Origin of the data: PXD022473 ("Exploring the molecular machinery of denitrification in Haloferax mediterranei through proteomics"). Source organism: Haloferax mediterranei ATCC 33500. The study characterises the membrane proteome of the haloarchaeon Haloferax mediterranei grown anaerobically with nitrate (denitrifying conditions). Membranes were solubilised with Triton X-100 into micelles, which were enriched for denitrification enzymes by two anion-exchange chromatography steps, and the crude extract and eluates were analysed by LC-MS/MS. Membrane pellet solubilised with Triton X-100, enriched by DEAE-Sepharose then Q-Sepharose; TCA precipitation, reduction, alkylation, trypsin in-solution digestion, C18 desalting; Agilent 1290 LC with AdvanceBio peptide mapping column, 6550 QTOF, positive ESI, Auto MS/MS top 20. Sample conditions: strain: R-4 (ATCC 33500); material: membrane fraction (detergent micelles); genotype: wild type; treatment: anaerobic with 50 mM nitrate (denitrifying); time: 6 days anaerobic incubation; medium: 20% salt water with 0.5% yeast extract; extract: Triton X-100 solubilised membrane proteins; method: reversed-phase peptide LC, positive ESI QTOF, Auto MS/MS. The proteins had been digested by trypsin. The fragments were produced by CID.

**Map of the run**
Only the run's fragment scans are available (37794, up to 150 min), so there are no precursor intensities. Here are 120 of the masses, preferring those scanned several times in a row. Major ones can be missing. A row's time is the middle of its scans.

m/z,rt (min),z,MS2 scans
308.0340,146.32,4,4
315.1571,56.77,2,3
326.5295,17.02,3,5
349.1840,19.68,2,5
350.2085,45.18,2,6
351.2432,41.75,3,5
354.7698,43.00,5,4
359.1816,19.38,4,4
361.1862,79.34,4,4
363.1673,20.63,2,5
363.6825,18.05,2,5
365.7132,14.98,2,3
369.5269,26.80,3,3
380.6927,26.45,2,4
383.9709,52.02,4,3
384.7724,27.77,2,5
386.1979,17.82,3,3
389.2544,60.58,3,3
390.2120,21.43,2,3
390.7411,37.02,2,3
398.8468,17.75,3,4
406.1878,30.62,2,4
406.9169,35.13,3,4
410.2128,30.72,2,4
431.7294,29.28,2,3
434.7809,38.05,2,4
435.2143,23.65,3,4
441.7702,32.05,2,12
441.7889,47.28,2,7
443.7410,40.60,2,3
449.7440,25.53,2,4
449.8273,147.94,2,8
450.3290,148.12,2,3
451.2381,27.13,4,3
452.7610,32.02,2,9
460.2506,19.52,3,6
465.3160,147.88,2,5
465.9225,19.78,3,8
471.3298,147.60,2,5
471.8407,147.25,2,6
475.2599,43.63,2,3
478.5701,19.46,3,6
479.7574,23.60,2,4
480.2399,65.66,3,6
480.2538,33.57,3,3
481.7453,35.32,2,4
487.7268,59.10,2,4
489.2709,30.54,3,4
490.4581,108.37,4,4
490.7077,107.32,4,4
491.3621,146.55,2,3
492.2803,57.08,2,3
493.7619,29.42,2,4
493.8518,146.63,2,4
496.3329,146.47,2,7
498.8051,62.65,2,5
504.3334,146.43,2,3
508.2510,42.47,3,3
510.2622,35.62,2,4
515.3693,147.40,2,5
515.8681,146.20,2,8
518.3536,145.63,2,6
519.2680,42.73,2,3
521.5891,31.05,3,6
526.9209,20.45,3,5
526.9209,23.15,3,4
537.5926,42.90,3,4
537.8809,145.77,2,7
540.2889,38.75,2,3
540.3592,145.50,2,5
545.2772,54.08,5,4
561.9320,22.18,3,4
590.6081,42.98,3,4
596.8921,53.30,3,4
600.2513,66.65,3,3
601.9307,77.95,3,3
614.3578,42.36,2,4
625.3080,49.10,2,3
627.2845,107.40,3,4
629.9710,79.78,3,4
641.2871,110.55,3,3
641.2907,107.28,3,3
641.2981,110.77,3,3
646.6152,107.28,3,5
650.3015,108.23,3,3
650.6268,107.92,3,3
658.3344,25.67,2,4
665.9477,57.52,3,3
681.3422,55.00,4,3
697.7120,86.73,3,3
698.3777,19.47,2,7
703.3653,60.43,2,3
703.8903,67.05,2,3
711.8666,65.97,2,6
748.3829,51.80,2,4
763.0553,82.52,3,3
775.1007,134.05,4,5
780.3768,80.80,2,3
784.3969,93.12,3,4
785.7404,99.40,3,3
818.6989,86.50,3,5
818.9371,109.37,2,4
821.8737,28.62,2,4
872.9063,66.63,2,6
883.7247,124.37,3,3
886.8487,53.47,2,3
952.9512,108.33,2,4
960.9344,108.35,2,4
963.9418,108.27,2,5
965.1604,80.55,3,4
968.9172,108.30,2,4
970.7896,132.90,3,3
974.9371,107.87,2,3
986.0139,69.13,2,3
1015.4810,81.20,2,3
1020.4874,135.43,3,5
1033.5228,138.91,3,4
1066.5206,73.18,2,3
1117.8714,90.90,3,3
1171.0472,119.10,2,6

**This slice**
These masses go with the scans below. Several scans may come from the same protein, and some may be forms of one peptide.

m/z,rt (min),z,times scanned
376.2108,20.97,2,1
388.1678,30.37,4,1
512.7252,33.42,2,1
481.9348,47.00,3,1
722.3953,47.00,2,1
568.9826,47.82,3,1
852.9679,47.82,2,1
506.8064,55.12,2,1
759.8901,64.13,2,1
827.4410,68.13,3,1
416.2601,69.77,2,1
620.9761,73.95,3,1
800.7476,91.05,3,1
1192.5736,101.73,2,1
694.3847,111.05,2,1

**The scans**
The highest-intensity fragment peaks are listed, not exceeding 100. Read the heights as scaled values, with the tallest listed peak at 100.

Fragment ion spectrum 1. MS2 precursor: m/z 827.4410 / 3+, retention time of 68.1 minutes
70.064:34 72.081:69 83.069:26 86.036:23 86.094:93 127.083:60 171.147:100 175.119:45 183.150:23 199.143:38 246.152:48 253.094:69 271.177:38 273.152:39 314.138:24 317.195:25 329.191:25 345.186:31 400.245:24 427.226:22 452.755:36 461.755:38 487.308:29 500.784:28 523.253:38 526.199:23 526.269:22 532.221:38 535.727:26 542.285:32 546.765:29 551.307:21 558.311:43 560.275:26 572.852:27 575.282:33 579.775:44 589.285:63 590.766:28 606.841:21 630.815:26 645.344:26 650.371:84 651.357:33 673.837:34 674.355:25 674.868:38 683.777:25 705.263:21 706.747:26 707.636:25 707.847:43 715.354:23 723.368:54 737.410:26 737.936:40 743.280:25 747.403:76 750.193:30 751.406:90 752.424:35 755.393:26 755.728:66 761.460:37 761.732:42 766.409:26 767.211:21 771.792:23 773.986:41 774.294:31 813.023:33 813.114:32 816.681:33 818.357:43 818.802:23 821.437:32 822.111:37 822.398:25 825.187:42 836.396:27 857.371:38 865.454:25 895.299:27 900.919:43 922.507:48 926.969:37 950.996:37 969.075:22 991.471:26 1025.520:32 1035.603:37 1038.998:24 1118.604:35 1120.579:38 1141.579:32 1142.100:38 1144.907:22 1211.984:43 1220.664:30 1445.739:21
Explained peaks: {"175.119": "y1 +R", "246.152": "y2 +A", "317.195": "y3 +A", "650.371": "y6 +GYL", "751.406": "y7 +T", "922.507": "y8 +K(carb)", "461.755": "y8^2", "1035.603": "y9 +I", "1220.664": "y12 +GGA", "674.868": "y14^2 +GA", "1141.579": "y22^2", "199.143": "b2 +VV", "1445.739": "b15", "723.368": "b15^2", "865.454": "b17^2 +IK(carb)", "452.755": "y8-18^2", "329.191": "b6-18^2", "171.147": "a2", "821.437": "precursor-18^3", "70.064": "immonium P", "72.081": "immonium V", "86.094": "immonium L/I"}
What it could be: {"VVPIEHTENLGAGGAIK(carb)TGYLAAR": "low, 40%"}
Protein: Dolichyl-phosphate beta-D-mannosyltransferase (wcaA, I3R6H5), if the peptide is right

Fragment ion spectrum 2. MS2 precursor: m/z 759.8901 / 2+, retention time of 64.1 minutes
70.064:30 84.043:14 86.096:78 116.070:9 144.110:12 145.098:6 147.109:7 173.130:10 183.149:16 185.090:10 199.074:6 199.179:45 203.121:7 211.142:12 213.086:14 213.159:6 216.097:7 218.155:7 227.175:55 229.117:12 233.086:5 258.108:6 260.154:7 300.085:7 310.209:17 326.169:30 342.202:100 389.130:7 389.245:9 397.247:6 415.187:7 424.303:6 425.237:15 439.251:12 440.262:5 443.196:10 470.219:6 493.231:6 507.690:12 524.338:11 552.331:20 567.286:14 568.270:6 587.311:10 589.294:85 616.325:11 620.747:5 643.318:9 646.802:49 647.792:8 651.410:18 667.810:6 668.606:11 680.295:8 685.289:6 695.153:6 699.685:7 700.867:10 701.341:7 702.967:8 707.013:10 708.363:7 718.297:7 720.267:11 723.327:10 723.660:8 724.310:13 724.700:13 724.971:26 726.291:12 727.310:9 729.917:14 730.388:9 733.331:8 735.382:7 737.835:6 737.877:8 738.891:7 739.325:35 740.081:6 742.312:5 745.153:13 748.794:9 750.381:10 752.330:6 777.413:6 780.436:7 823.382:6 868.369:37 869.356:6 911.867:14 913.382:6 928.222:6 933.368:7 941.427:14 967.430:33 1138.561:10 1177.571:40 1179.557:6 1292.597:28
Explained peaks: {"567.286": "y5", "739.325": "y7 +GD", "868.369": "y8 +E", "967.430": "y9 +V", "1177.571": "y11 +PI", "589.294": "y11^2", "1292.597": "y12 +D", "646.802": "y12^2", "227.175": "b2 +LL", "342.202": "b3 +D", "439.251": "b4 +P", "552.331": "b5 +I", "651.410": "b6 +V", "780.436": "b7 +E", "1138.561": "b11", "199.179": "a2", "183.149": "internal-PI-28", "185.090": "internal-DP-28", "211.142": "internal-PI", "213.086": "internal-DP", "213.159": "internal-IV", "229.117": "internal-LD", "310.209": "internal-PIV", "326.169": "internal-LDP", "425.237": "internal-DPIV", "70.064": "immonium P", "84.043": "immonium E-18", "86.096": "immonium L/I"}
What it could be: {"LLDPIVEGDADYAK": "high, 99%"}
Protein: Dolichyl-phosphate beta-D-mannosyltransferase (wcaA, I3R6H5)

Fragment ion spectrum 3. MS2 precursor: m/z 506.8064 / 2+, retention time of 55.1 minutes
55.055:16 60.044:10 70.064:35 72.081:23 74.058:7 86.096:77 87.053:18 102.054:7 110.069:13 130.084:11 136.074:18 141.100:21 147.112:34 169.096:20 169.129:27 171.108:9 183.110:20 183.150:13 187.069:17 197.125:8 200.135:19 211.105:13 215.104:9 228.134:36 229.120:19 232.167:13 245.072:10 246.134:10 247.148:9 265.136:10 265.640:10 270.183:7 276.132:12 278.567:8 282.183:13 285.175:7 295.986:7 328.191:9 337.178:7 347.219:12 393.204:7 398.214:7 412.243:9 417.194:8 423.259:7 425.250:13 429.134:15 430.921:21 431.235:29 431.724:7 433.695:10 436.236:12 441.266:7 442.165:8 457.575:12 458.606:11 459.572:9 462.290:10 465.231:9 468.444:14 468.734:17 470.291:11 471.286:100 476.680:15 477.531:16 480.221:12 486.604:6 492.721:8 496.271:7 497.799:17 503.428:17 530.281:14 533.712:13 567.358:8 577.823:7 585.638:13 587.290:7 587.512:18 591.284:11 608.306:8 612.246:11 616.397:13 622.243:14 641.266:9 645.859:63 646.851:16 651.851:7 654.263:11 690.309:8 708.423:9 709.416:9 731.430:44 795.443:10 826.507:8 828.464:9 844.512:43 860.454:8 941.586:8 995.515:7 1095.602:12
Explained peaks: {"147.112": "y1 +K", "616.397": "y6", "731.430": "y7 +D", "844.512": "y8 +L", "471.286": "y9^2 +P", "169.096": "b2 +AP", "282.183": "b3 +L", "496.271": "b5 +DV", "708.423": "b7 +VI", "130.084": "y1-17", "826.507": "y8-18", "462.290": "y9-18^2", "141.100": "a2", "497.799": "precursor-18^2", "60.044": "immonium S", "70.064": "immonium P", "72.081": "immonium V", "86.096": "immonium L/I"}
What it could be: {"APLDVVIASK": "high, 99%"}
Protein: Phosphoribosyltransferase (prt, I3R0U2)

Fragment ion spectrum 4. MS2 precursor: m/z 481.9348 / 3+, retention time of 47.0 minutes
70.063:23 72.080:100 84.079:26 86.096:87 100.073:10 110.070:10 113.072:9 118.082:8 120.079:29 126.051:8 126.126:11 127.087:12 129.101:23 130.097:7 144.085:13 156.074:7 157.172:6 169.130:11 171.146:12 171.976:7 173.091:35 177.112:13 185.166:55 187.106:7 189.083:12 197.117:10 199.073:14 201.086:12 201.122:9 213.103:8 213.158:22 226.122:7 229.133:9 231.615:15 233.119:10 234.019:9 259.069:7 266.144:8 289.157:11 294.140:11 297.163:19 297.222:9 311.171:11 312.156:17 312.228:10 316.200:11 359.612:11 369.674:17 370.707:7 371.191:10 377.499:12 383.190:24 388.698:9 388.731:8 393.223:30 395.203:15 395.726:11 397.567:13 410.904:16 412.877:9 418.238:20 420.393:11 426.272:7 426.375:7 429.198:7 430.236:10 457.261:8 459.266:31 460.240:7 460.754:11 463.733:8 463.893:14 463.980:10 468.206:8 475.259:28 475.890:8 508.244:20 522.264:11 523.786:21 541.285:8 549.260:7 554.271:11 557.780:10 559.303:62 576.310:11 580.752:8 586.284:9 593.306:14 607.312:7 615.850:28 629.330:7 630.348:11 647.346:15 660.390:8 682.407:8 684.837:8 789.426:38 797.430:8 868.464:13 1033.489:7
Explained peaks: {"418.238": "y4", "475.259": "y5 +G", "576.310": "y6 +T", "647.346": "y7 +A", "1033.489": "y11", "213.158": "b2 +VI", "312.228": "b3 +V", "797.430": "b8", "868.464": "b9 +A", "229.133": "y2-17", "457.261": "y5-18", "629.330": "y7-18", "393.223": "y9-18^2", "508.244": "y11-18^2", "557.780": "y12-18^2", "607.312": "y13-18^2", "185.166": "a2", "429.198": "internal-VVDD", "72.080": "immonium V", "86.096": "immonium L/I"}
What it could be: {"VIVVDDGVATGATAR": "high, 99%"}
Protein: Phosphoribosyltransferase (prt, I3R0U2)

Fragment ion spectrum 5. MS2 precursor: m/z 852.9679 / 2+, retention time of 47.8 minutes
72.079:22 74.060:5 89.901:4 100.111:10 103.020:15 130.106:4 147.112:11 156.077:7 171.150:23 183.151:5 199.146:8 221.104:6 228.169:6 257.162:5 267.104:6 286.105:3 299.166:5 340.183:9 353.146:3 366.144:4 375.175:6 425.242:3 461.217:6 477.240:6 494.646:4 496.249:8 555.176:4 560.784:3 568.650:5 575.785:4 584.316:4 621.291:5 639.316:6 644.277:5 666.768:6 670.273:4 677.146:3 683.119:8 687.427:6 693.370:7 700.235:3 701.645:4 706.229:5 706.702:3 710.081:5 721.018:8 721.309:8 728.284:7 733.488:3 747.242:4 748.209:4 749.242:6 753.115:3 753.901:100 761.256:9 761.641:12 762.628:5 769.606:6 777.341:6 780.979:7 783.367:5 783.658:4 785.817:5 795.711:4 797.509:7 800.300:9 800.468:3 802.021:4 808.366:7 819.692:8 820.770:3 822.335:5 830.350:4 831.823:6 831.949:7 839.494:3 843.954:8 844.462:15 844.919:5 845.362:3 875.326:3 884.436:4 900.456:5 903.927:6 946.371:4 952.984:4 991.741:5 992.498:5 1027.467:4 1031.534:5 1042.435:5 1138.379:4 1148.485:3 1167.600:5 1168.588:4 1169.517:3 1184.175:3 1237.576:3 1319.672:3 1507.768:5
Explained peaks: {"147.112": "y1 +K", "800.468": "y9", "1167.600": "y12 +HTE", "584.316": "y12^2", "753.901": "y15^2 +PIE", "199.146": "b2 +VV", "171.150": "a2", "843.954": "precursor-18^2", "844.462": "precursor-17^2", "72.079": "immonium V", "74.060": "immonium T"}
What it could be: {"VVPIEHTENLGAGGAIK": "fairly high, 85%"}
Protein: Dolichyl-phosphate beta-D-mannosyltransferase (wcaA, I3R6H5)

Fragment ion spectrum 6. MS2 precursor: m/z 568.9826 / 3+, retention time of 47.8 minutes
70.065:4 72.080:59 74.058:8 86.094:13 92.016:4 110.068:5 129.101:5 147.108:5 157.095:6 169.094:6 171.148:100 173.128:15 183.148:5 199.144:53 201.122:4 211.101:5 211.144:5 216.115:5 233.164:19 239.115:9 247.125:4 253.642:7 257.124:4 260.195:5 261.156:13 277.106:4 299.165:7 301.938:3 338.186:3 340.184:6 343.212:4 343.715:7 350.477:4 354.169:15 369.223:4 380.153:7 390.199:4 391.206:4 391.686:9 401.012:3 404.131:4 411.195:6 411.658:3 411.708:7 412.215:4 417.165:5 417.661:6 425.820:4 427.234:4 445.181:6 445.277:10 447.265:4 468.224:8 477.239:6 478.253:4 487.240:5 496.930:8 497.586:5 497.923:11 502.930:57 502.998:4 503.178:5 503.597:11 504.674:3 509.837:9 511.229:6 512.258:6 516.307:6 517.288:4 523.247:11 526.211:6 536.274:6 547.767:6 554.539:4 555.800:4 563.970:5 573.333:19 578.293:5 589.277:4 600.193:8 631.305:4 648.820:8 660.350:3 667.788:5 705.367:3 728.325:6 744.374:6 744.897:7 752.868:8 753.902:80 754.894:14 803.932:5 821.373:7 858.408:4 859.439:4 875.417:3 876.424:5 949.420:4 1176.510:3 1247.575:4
Explained peaks: {"260.195": "y2 +IK", "445.277": "y5 +GGA", "516.307": "y6 +A", "573.333": "y7 +G", "343.715": "y8^2 +L", "648.820": "y13^2", "705.367": "y14^2 +I", "753.902": "y15^2 +P", "502.930": "y15^3", "199.144": "b2 +VV", "129.101": "y1-18", "744.897": "y15-18^2", "171.148": "a2", "183.148": "internal-PI-28", "211.144": "internal-PI", "239.115": "internal-HT", "257.124": "internal-AGGA", "340.184": "internal-PIE", "578.293": "internal-PIEHT", "70.065": "immonium P", "72.080": "immonium V", "86.094": "immonium L/I"}
What it could be: {"VVPIEHTENLGAGGAIK": "high, 99%"}
Protein: Dolichyl-phosphate beta-D-mannosyltransferase (wcaA, I3R6H5)

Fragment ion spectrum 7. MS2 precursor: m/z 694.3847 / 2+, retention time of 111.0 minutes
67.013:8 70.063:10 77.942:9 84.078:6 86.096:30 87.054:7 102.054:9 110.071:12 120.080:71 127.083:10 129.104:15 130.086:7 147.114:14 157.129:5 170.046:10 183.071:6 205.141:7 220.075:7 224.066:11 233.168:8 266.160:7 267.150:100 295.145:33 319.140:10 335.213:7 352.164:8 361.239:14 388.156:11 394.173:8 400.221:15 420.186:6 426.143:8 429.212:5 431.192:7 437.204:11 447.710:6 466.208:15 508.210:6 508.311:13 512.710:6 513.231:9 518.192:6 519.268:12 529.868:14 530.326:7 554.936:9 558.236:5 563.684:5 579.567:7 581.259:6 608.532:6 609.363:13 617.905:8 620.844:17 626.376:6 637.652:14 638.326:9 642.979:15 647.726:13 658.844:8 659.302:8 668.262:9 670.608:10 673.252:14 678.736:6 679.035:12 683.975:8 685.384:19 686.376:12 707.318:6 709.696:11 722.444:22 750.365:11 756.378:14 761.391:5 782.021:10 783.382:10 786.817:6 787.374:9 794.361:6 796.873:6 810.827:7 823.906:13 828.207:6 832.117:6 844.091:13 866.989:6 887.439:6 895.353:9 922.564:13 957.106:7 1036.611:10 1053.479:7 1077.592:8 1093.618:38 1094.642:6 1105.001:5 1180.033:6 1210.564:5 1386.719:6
Explained peaks: {"147.114": "y1 +K", "361.239": "y3 +LT", "508.311": "y4 +F", "609.363": "y5 +T", "722.444": "y6 +L", "922.564": "y8 +SI", "1036.611": "y9 +N", "1093.618": "y10 +G", "620.844": "y11^2 +F", "295.145": "b2 +FF", "352.164": "b3 +G", "466.208": "b4 +N", "129.104": "y1-18", "130.086": "y1-17", "761.391": "b7-18", "267.150": "a2", "685.384": "precursor-18^2", "319.140": "internal-FGN", "86.096": "immonium L/I", "87.054": "immonium N", "120.080": "immonium F"}
What it could be: {"FFGNSILTFLTK": "high, 99%"}
Protein: Dolichyl-phosphate beta-D-mannosyltransferase (wcaA, I3R6H5)

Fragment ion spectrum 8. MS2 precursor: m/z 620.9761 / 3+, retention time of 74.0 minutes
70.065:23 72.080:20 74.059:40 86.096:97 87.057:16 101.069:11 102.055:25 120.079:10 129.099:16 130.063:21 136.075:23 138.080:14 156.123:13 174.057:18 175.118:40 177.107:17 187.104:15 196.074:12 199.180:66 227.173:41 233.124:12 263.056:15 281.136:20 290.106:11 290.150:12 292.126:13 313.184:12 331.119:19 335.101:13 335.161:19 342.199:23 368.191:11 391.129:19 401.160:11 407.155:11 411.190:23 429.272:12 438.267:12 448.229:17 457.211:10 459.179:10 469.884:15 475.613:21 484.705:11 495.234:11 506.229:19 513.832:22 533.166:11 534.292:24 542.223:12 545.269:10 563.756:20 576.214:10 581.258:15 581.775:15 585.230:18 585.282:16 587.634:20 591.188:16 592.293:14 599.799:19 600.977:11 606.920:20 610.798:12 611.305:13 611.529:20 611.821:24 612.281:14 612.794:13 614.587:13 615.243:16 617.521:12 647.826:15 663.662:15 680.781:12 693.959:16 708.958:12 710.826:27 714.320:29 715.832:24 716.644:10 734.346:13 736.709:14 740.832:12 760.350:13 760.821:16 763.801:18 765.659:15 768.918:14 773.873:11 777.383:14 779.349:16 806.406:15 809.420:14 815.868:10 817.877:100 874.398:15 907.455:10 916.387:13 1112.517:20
Explained peaks: {"175.118": "y1 +R", "448.229": "y3 +LC(cam)", "779.349": "y6 +AME", "1112.517": "y9 +GLY", "710.826": "y13^2", "760.350": "y14^2 +V", "817.877": "y15^2 +D", "874.398": "y16^2 +L", "227.173": "b2 +LL", "342.199": "b3 +D", "806.406": "b9", "199.180": "a2", "72.080": "immonium V", "86.096": "immonium L/I", "102.055": "immonium E", "136.075": "immonium Y"}
What it could be: {"LLDVGGGHGLYAMELC(cam)R": "high, 99%"}
Protein: Methyltransferase (HFX_5127, I3R9Q1)

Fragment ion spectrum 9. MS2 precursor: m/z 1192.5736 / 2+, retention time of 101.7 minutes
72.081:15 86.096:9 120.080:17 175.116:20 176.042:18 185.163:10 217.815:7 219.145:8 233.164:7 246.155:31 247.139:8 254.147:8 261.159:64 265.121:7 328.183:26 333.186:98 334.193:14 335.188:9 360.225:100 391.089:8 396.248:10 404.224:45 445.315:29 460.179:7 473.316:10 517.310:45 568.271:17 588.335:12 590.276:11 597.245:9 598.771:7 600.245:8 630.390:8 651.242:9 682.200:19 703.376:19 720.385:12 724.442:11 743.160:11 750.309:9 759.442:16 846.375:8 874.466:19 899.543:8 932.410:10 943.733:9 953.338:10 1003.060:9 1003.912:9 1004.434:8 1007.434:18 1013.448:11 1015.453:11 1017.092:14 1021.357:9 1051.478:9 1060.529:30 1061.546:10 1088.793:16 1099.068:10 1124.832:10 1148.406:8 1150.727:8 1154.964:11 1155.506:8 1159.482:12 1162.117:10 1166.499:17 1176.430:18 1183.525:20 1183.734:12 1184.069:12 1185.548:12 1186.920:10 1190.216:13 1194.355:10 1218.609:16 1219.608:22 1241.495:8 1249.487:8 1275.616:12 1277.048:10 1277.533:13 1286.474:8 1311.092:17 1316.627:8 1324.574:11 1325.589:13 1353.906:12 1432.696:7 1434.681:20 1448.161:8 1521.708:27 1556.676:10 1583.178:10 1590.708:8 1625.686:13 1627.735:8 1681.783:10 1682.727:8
Explained peaks: {"175.116": "y1 +R", "246.155": "y2 +A", "333.186": "y3 +S", "404.224": "y4 +A", "517.310": "y5 +L", "630.390": "y6 +I", "759.442": "y7 +E", "874.466": "y8 +D", "1060.529": "y9 +W", "1218.609": "y11 +GT", "1434.681": "y13 +TD", "1521.708": "y14 +S", "261.159": "b2 +IF", "360.225": "b3 +V", "473.316": "b4 +I", "588.335": "b5 +D", "703.376": "b6 +D", "1051.478": "b9 +C(cam)ST", "1166.499": "b10 +D", "1324.574": "b12 +GT", "1625.686": "b14 +WD", "1316.627": "y12-17", "1004.434": "y18-17^2", "932.410": "b8-18", "233.164": "a2", "445.315": "a4", "328.183": "internal-VID", "391.089": "internal-DDC(cam)", "460.179": "internal-DGTW", "72.081": "immonium V", "86.096": "immonium L/I", "120.080": "immonium F", "1219.608": "y11+i", "1325.589": "b12+i"}
What it could be: {"IFVIDDC(cam)STDGTWDEILASAR": "fairly high, 90%"}
Protein: Dolichyl-phosphate beta-D-mannosyltransferase (wcaA, I3R6H5)

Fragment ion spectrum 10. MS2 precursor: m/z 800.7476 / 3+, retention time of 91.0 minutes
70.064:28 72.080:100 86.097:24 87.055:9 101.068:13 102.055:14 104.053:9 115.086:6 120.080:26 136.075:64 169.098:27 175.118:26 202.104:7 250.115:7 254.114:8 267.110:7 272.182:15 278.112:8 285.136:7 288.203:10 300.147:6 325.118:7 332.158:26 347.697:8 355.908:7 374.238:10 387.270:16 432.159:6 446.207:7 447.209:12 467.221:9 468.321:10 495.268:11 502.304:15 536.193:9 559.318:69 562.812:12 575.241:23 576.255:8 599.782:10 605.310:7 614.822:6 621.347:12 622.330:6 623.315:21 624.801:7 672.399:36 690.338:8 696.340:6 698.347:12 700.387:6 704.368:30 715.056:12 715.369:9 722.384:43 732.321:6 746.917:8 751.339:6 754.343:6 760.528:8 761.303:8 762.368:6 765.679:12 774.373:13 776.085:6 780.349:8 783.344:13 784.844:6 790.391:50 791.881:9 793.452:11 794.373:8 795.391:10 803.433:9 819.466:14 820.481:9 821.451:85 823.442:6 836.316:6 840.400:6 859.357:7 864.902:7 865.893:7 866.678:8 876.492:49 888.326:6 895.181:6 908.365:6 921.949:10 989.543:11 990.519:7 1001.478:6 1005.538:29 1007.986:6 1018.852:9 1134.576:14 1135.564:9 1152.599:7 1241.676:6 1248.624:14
Explained peaks: {"175.118": "y1 +R", "288.203": "y2 +I", "387.270": "y3 +V", "502.304": "y4 +D", "559.318": "y5 +G", "672.399": "y6 +I", "819.466": "y7 +F", "876.492": "y8 +G", "1005.538": "y9 +E", "1134.576": "y10 +E", "1248.624": "y11 +N", "790.391": "y14^2 +PAY", "267.110": "b2 +EH", "467.221": "b4 +SI", "623.315": "b6 +GV", "722.384": "b7 +V", "821.451": "b8 +V", "989.543": "b10 +PA", "495.268": "b10^2", "1152.599": "b11 +Y", "698.347": "b13^2 +NE", "864.902": "b16^2 +EGF", "605.310": "b6-18", "704.368": "b7-18", "803.433": "b8-18", "754.343": "b14-17^2", "102.055": "a1", "793.452": "a8", "169.098": "internal-PA", "278.112": "internal-YN", "332.158": "internal-PAY", "575.241": "internal-PAYNE", "70.064": "immonium P", "72.080": "immonium V", "86.097": "immonium L/I", "87.055": "immonium N", "120.080": "immonium F", "136.075": "immonium Y"}
What it could be: {"EHSIGVVVPAYNEEGFIGDVIR": "high, 99%"}
Protein: Dolichyl-phosphate beta-D-mannosyltransferase (wcaA, I3R6H5)

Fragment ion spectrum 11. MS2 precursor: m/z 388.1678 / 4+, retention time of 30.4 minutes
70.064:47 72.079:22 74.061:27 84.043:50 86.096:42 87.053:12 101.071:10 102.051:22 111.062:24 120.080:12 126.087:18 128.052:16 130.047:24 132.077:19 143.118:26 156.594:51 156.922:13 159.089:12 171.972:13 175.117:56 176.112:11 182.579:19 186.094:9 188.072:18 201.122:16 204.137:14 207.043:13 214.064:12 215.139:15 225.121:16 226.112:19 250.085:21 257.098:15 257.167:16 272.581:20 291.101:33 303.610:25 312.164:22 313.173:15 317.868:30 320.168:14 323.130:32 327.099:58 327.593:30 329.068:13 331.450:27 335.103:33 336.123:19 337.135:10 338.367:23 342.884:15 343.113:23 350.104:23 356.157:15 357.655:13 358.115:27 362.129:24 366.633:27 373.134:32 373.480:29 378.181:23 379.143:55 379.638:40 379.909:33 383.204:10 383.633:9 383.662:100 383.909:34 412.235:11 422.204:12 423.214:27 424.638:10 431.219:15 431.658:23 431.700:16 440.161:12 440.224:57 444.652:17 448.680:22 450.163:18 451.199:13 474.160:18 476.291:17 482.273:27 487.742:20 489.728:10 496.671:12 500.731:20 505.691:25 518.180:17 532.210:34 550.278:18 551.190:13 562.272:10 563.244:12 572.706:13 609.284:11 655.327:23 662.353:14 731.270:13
Explained peaks: -
What it could be: no peptide assigned

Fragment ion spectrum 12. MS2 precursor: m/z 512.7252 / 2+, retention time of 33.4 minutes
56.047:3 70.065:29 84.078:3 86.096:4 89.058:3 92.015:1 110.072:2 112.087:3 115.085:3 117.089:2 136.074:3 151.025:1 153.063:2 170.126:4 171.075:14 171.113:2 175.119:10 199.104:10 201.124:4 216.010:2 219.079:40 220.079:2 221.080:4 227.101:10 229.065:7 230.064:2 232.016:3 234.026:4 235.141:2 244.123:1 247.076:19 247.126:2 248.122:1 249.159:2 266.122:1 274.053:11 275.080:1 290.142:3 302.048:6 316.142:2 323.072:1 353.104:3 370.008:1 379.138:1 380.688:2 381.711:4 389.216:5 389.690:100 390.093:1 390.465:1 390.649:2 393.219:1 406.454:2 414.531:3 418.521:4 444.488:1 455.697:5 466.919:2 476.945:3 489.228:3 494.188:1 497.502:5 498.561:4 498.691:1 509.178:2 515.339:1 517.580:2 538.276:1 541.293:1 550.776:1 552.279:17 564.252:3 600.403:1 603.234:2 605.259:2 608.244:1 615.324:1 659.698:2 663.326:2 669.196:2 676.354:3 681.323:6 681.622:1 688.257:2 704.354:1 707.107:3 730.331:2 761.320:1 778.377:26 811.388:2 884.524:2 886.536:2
Explained peaks: {"175.119": "y1 +R", "389.216": "y3 +VD", "552.279": "y4 +Y", "681.323": "y5 +E", "778.377": "y6 +P", "389.690": "y6^2", "247.076": "b2 +DM", "380.688": "y6-18^2", "229.065": "b2-18", "219.079": "a2", "227.101": "internal-PE", "70.065": "immonium P", "112.087": "immonium R-17", "136.074": "immonium Y"}
What it could be: {"DMPEYVDR": "high, 99%"}
Protein: Dolichyl-phosphate beta-D-mannosyltransferase (wcaA, I3R6H5)

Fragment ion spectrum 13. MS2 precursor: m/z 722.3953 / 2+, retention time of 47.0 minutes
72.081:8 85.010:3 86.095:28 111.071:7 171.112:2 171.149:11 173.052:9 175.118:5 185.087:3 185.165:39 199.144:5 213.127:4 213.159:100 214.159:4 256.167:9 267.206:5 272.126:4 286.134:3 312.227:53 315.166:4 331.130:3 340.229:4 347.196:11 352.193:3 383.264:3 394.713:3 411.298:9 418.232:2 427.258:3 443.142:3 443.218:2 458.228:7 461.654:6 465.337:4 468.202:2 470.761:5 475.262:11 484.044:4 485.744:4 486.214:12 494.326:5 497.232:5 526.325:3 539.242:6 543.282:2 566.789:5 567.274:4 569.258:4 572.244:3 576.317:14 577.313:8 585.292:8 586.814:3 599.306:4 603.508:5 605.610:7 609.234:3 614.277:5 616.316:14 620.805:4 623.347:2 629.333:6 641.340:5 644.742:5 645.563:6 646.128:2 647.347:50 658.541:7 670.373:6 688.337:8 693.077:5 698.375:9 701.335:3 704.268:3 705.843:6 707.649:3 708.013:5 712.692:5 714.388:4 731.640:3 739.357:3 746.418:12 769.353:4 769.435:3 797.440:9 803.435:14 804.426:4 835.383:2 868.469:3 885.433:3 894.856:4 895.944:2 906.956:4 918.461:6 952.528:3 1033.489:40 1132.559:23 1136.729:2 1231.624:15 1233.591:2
Same neutral mass as scan 4, at another charge and at about the same time. Recurring here: scan 4's b2, b3, b8, b9, y5, y6, y7 and y11.
Explained peaks: {"175.118": "y1 +R", "475.262": "y5", "576.317": "y6 +T", "647.347": "y7 +A", "746.418": "y8 +V", "803.435": "y9 +G", "918.461": "y10 +D", "1033.489": "y11 +D", "1132.559": "y12 +V", "566.789": "y12^2", "1231.624": "y13 +V", "616.316": "y13^2", "213.159": "b2 +VI", "312.227": "b3 +V", "411.298": "b4 +V", "526.325": "b5 +D", "641.340": "b6 +D", "698.375": "b7 +G", "797.440": "b8 +V", "868.469": "b9 +A", "458.228": "y5-17", "629.333": "y7-18", "315.166": "y7-18^2", "623.347": "b6-18", "185.165": "a2", "670.373": "a7", "171.112": "internal-VA", "171.149": "internal-VV-28", "199.144": "internal-VV", "272.126": "internal-DGV", "427.258": "internal-IVVD", "72.081": "immonium V", "86.095": "immonium L/I"}
What it could be: {"VIVVDDGVATGATAR": "high, 99%"}
Protein: Phosphoribosyltransferase (prt, I3R0U2)

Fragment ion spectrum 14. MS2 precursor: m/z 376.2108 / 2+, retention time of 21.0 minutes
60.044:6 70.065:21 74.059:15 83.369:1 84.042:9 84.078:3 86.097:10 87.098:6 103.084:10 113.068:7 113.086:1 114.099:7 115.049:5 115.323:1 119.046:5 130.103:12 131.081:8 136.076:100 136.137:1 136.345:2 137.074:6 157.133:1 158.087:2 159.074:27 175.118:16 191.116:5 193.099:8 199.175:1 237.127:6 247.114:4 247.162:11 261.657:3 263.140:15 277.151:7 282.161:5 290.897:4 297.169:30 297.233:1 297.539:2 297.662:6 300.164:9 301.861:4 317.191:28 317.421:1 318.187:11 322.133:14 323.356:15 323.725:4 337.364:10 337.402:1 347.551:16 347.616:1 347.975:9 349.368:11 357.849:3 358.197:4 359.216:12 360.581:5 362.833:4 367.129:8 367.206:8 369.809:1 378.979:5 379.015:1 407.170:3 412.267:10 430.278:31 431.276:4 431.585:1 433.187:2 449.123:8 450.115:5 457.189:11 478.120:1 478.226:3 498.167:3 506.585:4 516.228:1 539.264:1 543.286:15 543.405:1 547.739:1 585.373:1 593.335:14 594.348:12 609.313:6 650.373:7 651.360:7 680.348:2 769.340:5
Explained peaks: {"175.118": "y1 +R", "317.191": "y3 +AA", "430.278": "y4 +L", "593.335": "y5 +Y", "297.169": "y5^2", "650.373": "y6 +G", "159.074": "b2 +TG", "322.133": "b3 +Y", "300.164": "y3-17", "74.059": "a1", "131.081": "a2", "367.206": "precursor-18^2", "277.151": "internal-YL", "86.097": "immonium L/I", "136.076": "immonium Y"}
What it could be: {"TGYLAAR": "fairly high, 95%"}
Protein: Dolichyl-phosphate beta-D-mannosyltransferase (wcaA, I3R6H5)

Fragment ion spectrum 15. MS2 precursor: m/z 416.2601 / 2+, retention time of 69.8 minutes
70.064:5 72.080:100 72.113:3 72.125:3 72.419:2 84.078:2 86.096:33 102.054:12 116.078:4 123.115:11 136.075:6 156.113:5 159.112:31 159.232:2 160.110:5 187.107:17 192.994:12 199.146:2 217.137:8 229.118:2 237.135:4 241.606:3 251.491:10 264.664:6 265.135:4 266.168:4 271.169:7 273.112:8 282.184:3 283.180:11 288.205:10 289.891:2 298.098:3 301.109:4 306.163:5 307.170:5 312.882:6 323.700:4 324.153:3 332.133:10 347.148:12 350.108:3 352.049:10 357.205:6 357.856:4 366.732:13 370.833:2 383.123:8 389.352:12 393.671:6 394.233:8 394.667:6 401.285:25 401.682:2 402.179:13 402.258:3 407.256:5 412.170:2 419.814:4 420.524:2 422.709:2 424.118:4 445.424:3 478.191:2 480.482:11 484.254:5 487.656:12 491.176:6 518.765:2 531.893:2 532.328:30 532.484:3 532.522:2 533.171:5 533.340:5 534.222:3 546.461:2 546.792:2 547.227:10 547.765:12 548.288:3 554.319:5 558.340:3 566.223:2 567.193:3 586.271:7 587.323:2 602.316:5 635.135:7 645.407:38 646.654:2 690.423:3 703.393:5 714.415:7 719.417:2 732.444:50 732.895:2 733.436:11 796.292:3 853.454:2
Explained peaks: {"288.205": "y2 +LR", "401.285": "y3 +L", "532.328": "y4 +M", "645.407": "y5 +L", "732.444": "y6 +S", "366.732": "y6^2", "187.107": "b2 +VS", "282.184": "b3-18", "159.112": "a2", "407.256": "precursor-18^2", "72.080": "immonium V", "86.096": "immonium L/I"}
What it could be: {"VSLMLLR": "high, 98%"}
Protein: Dolichyl-phosphate beta-D-mannosyltransferase (wcaA, I3R6H5)

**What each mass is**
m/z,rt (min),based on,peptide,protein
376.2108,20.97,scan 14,TGYLAAR,wcaA
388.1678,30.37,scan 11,unlabelled,-
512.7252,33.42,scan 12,DMPEYVDR,wcaA
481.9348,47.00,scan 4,VIVVDDGVATGATAR,prt
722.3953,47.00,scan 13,VIVVDDGVATGATAR,prt
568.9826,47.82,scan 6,VVPIEHTENLGAGGAIK,wcaA
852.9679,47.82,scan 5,VVPIEHTENLGAGGAIK,wcaA
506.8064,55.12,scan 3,APLDVVIASK,prt
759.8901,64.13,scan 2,LLDPIVEGDADYAK,wcaA
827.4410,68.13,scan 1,VVPIEHTENLGAGGAIK(carb)TGYLAAR (only a guess),"wcaA, if the peptide is right"
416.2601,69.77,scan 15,VSLMLLR,wcaA
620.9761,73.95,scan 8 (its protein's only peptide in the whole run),LLDVGGGHGLYAMELC(cam)R,Methyltransferase (I3R9Q1) (rests on one peptide)
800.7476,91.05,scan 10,EHSIGVVVPAYNEEGFIGDVIR,wcaA
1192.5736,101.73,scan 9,IFVIDDC(cam)STDGTWDEILASAR,wcaA
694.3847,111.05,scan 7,FFGNSILTFLTK,wcaA

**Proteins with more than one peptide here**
- Scans 2, 5, 6, 7, 9, 10, 12, 14 and 15: 8 peptides of Dolichyl-phosphate beta-D-mannosyltransferase (wcaA, I3R6H5). These scans cover residues 4-54, 92-115, 139-152, 170-181 and 258-264 of its 352 residues. Scan 1 may belong here too.
- Scans 3, 4 and 13: 2 peptides of Phosphoribosyltransferase (prt, I3R0U2). These scans cover residues 46-55 and 124-138 of its 212 residues.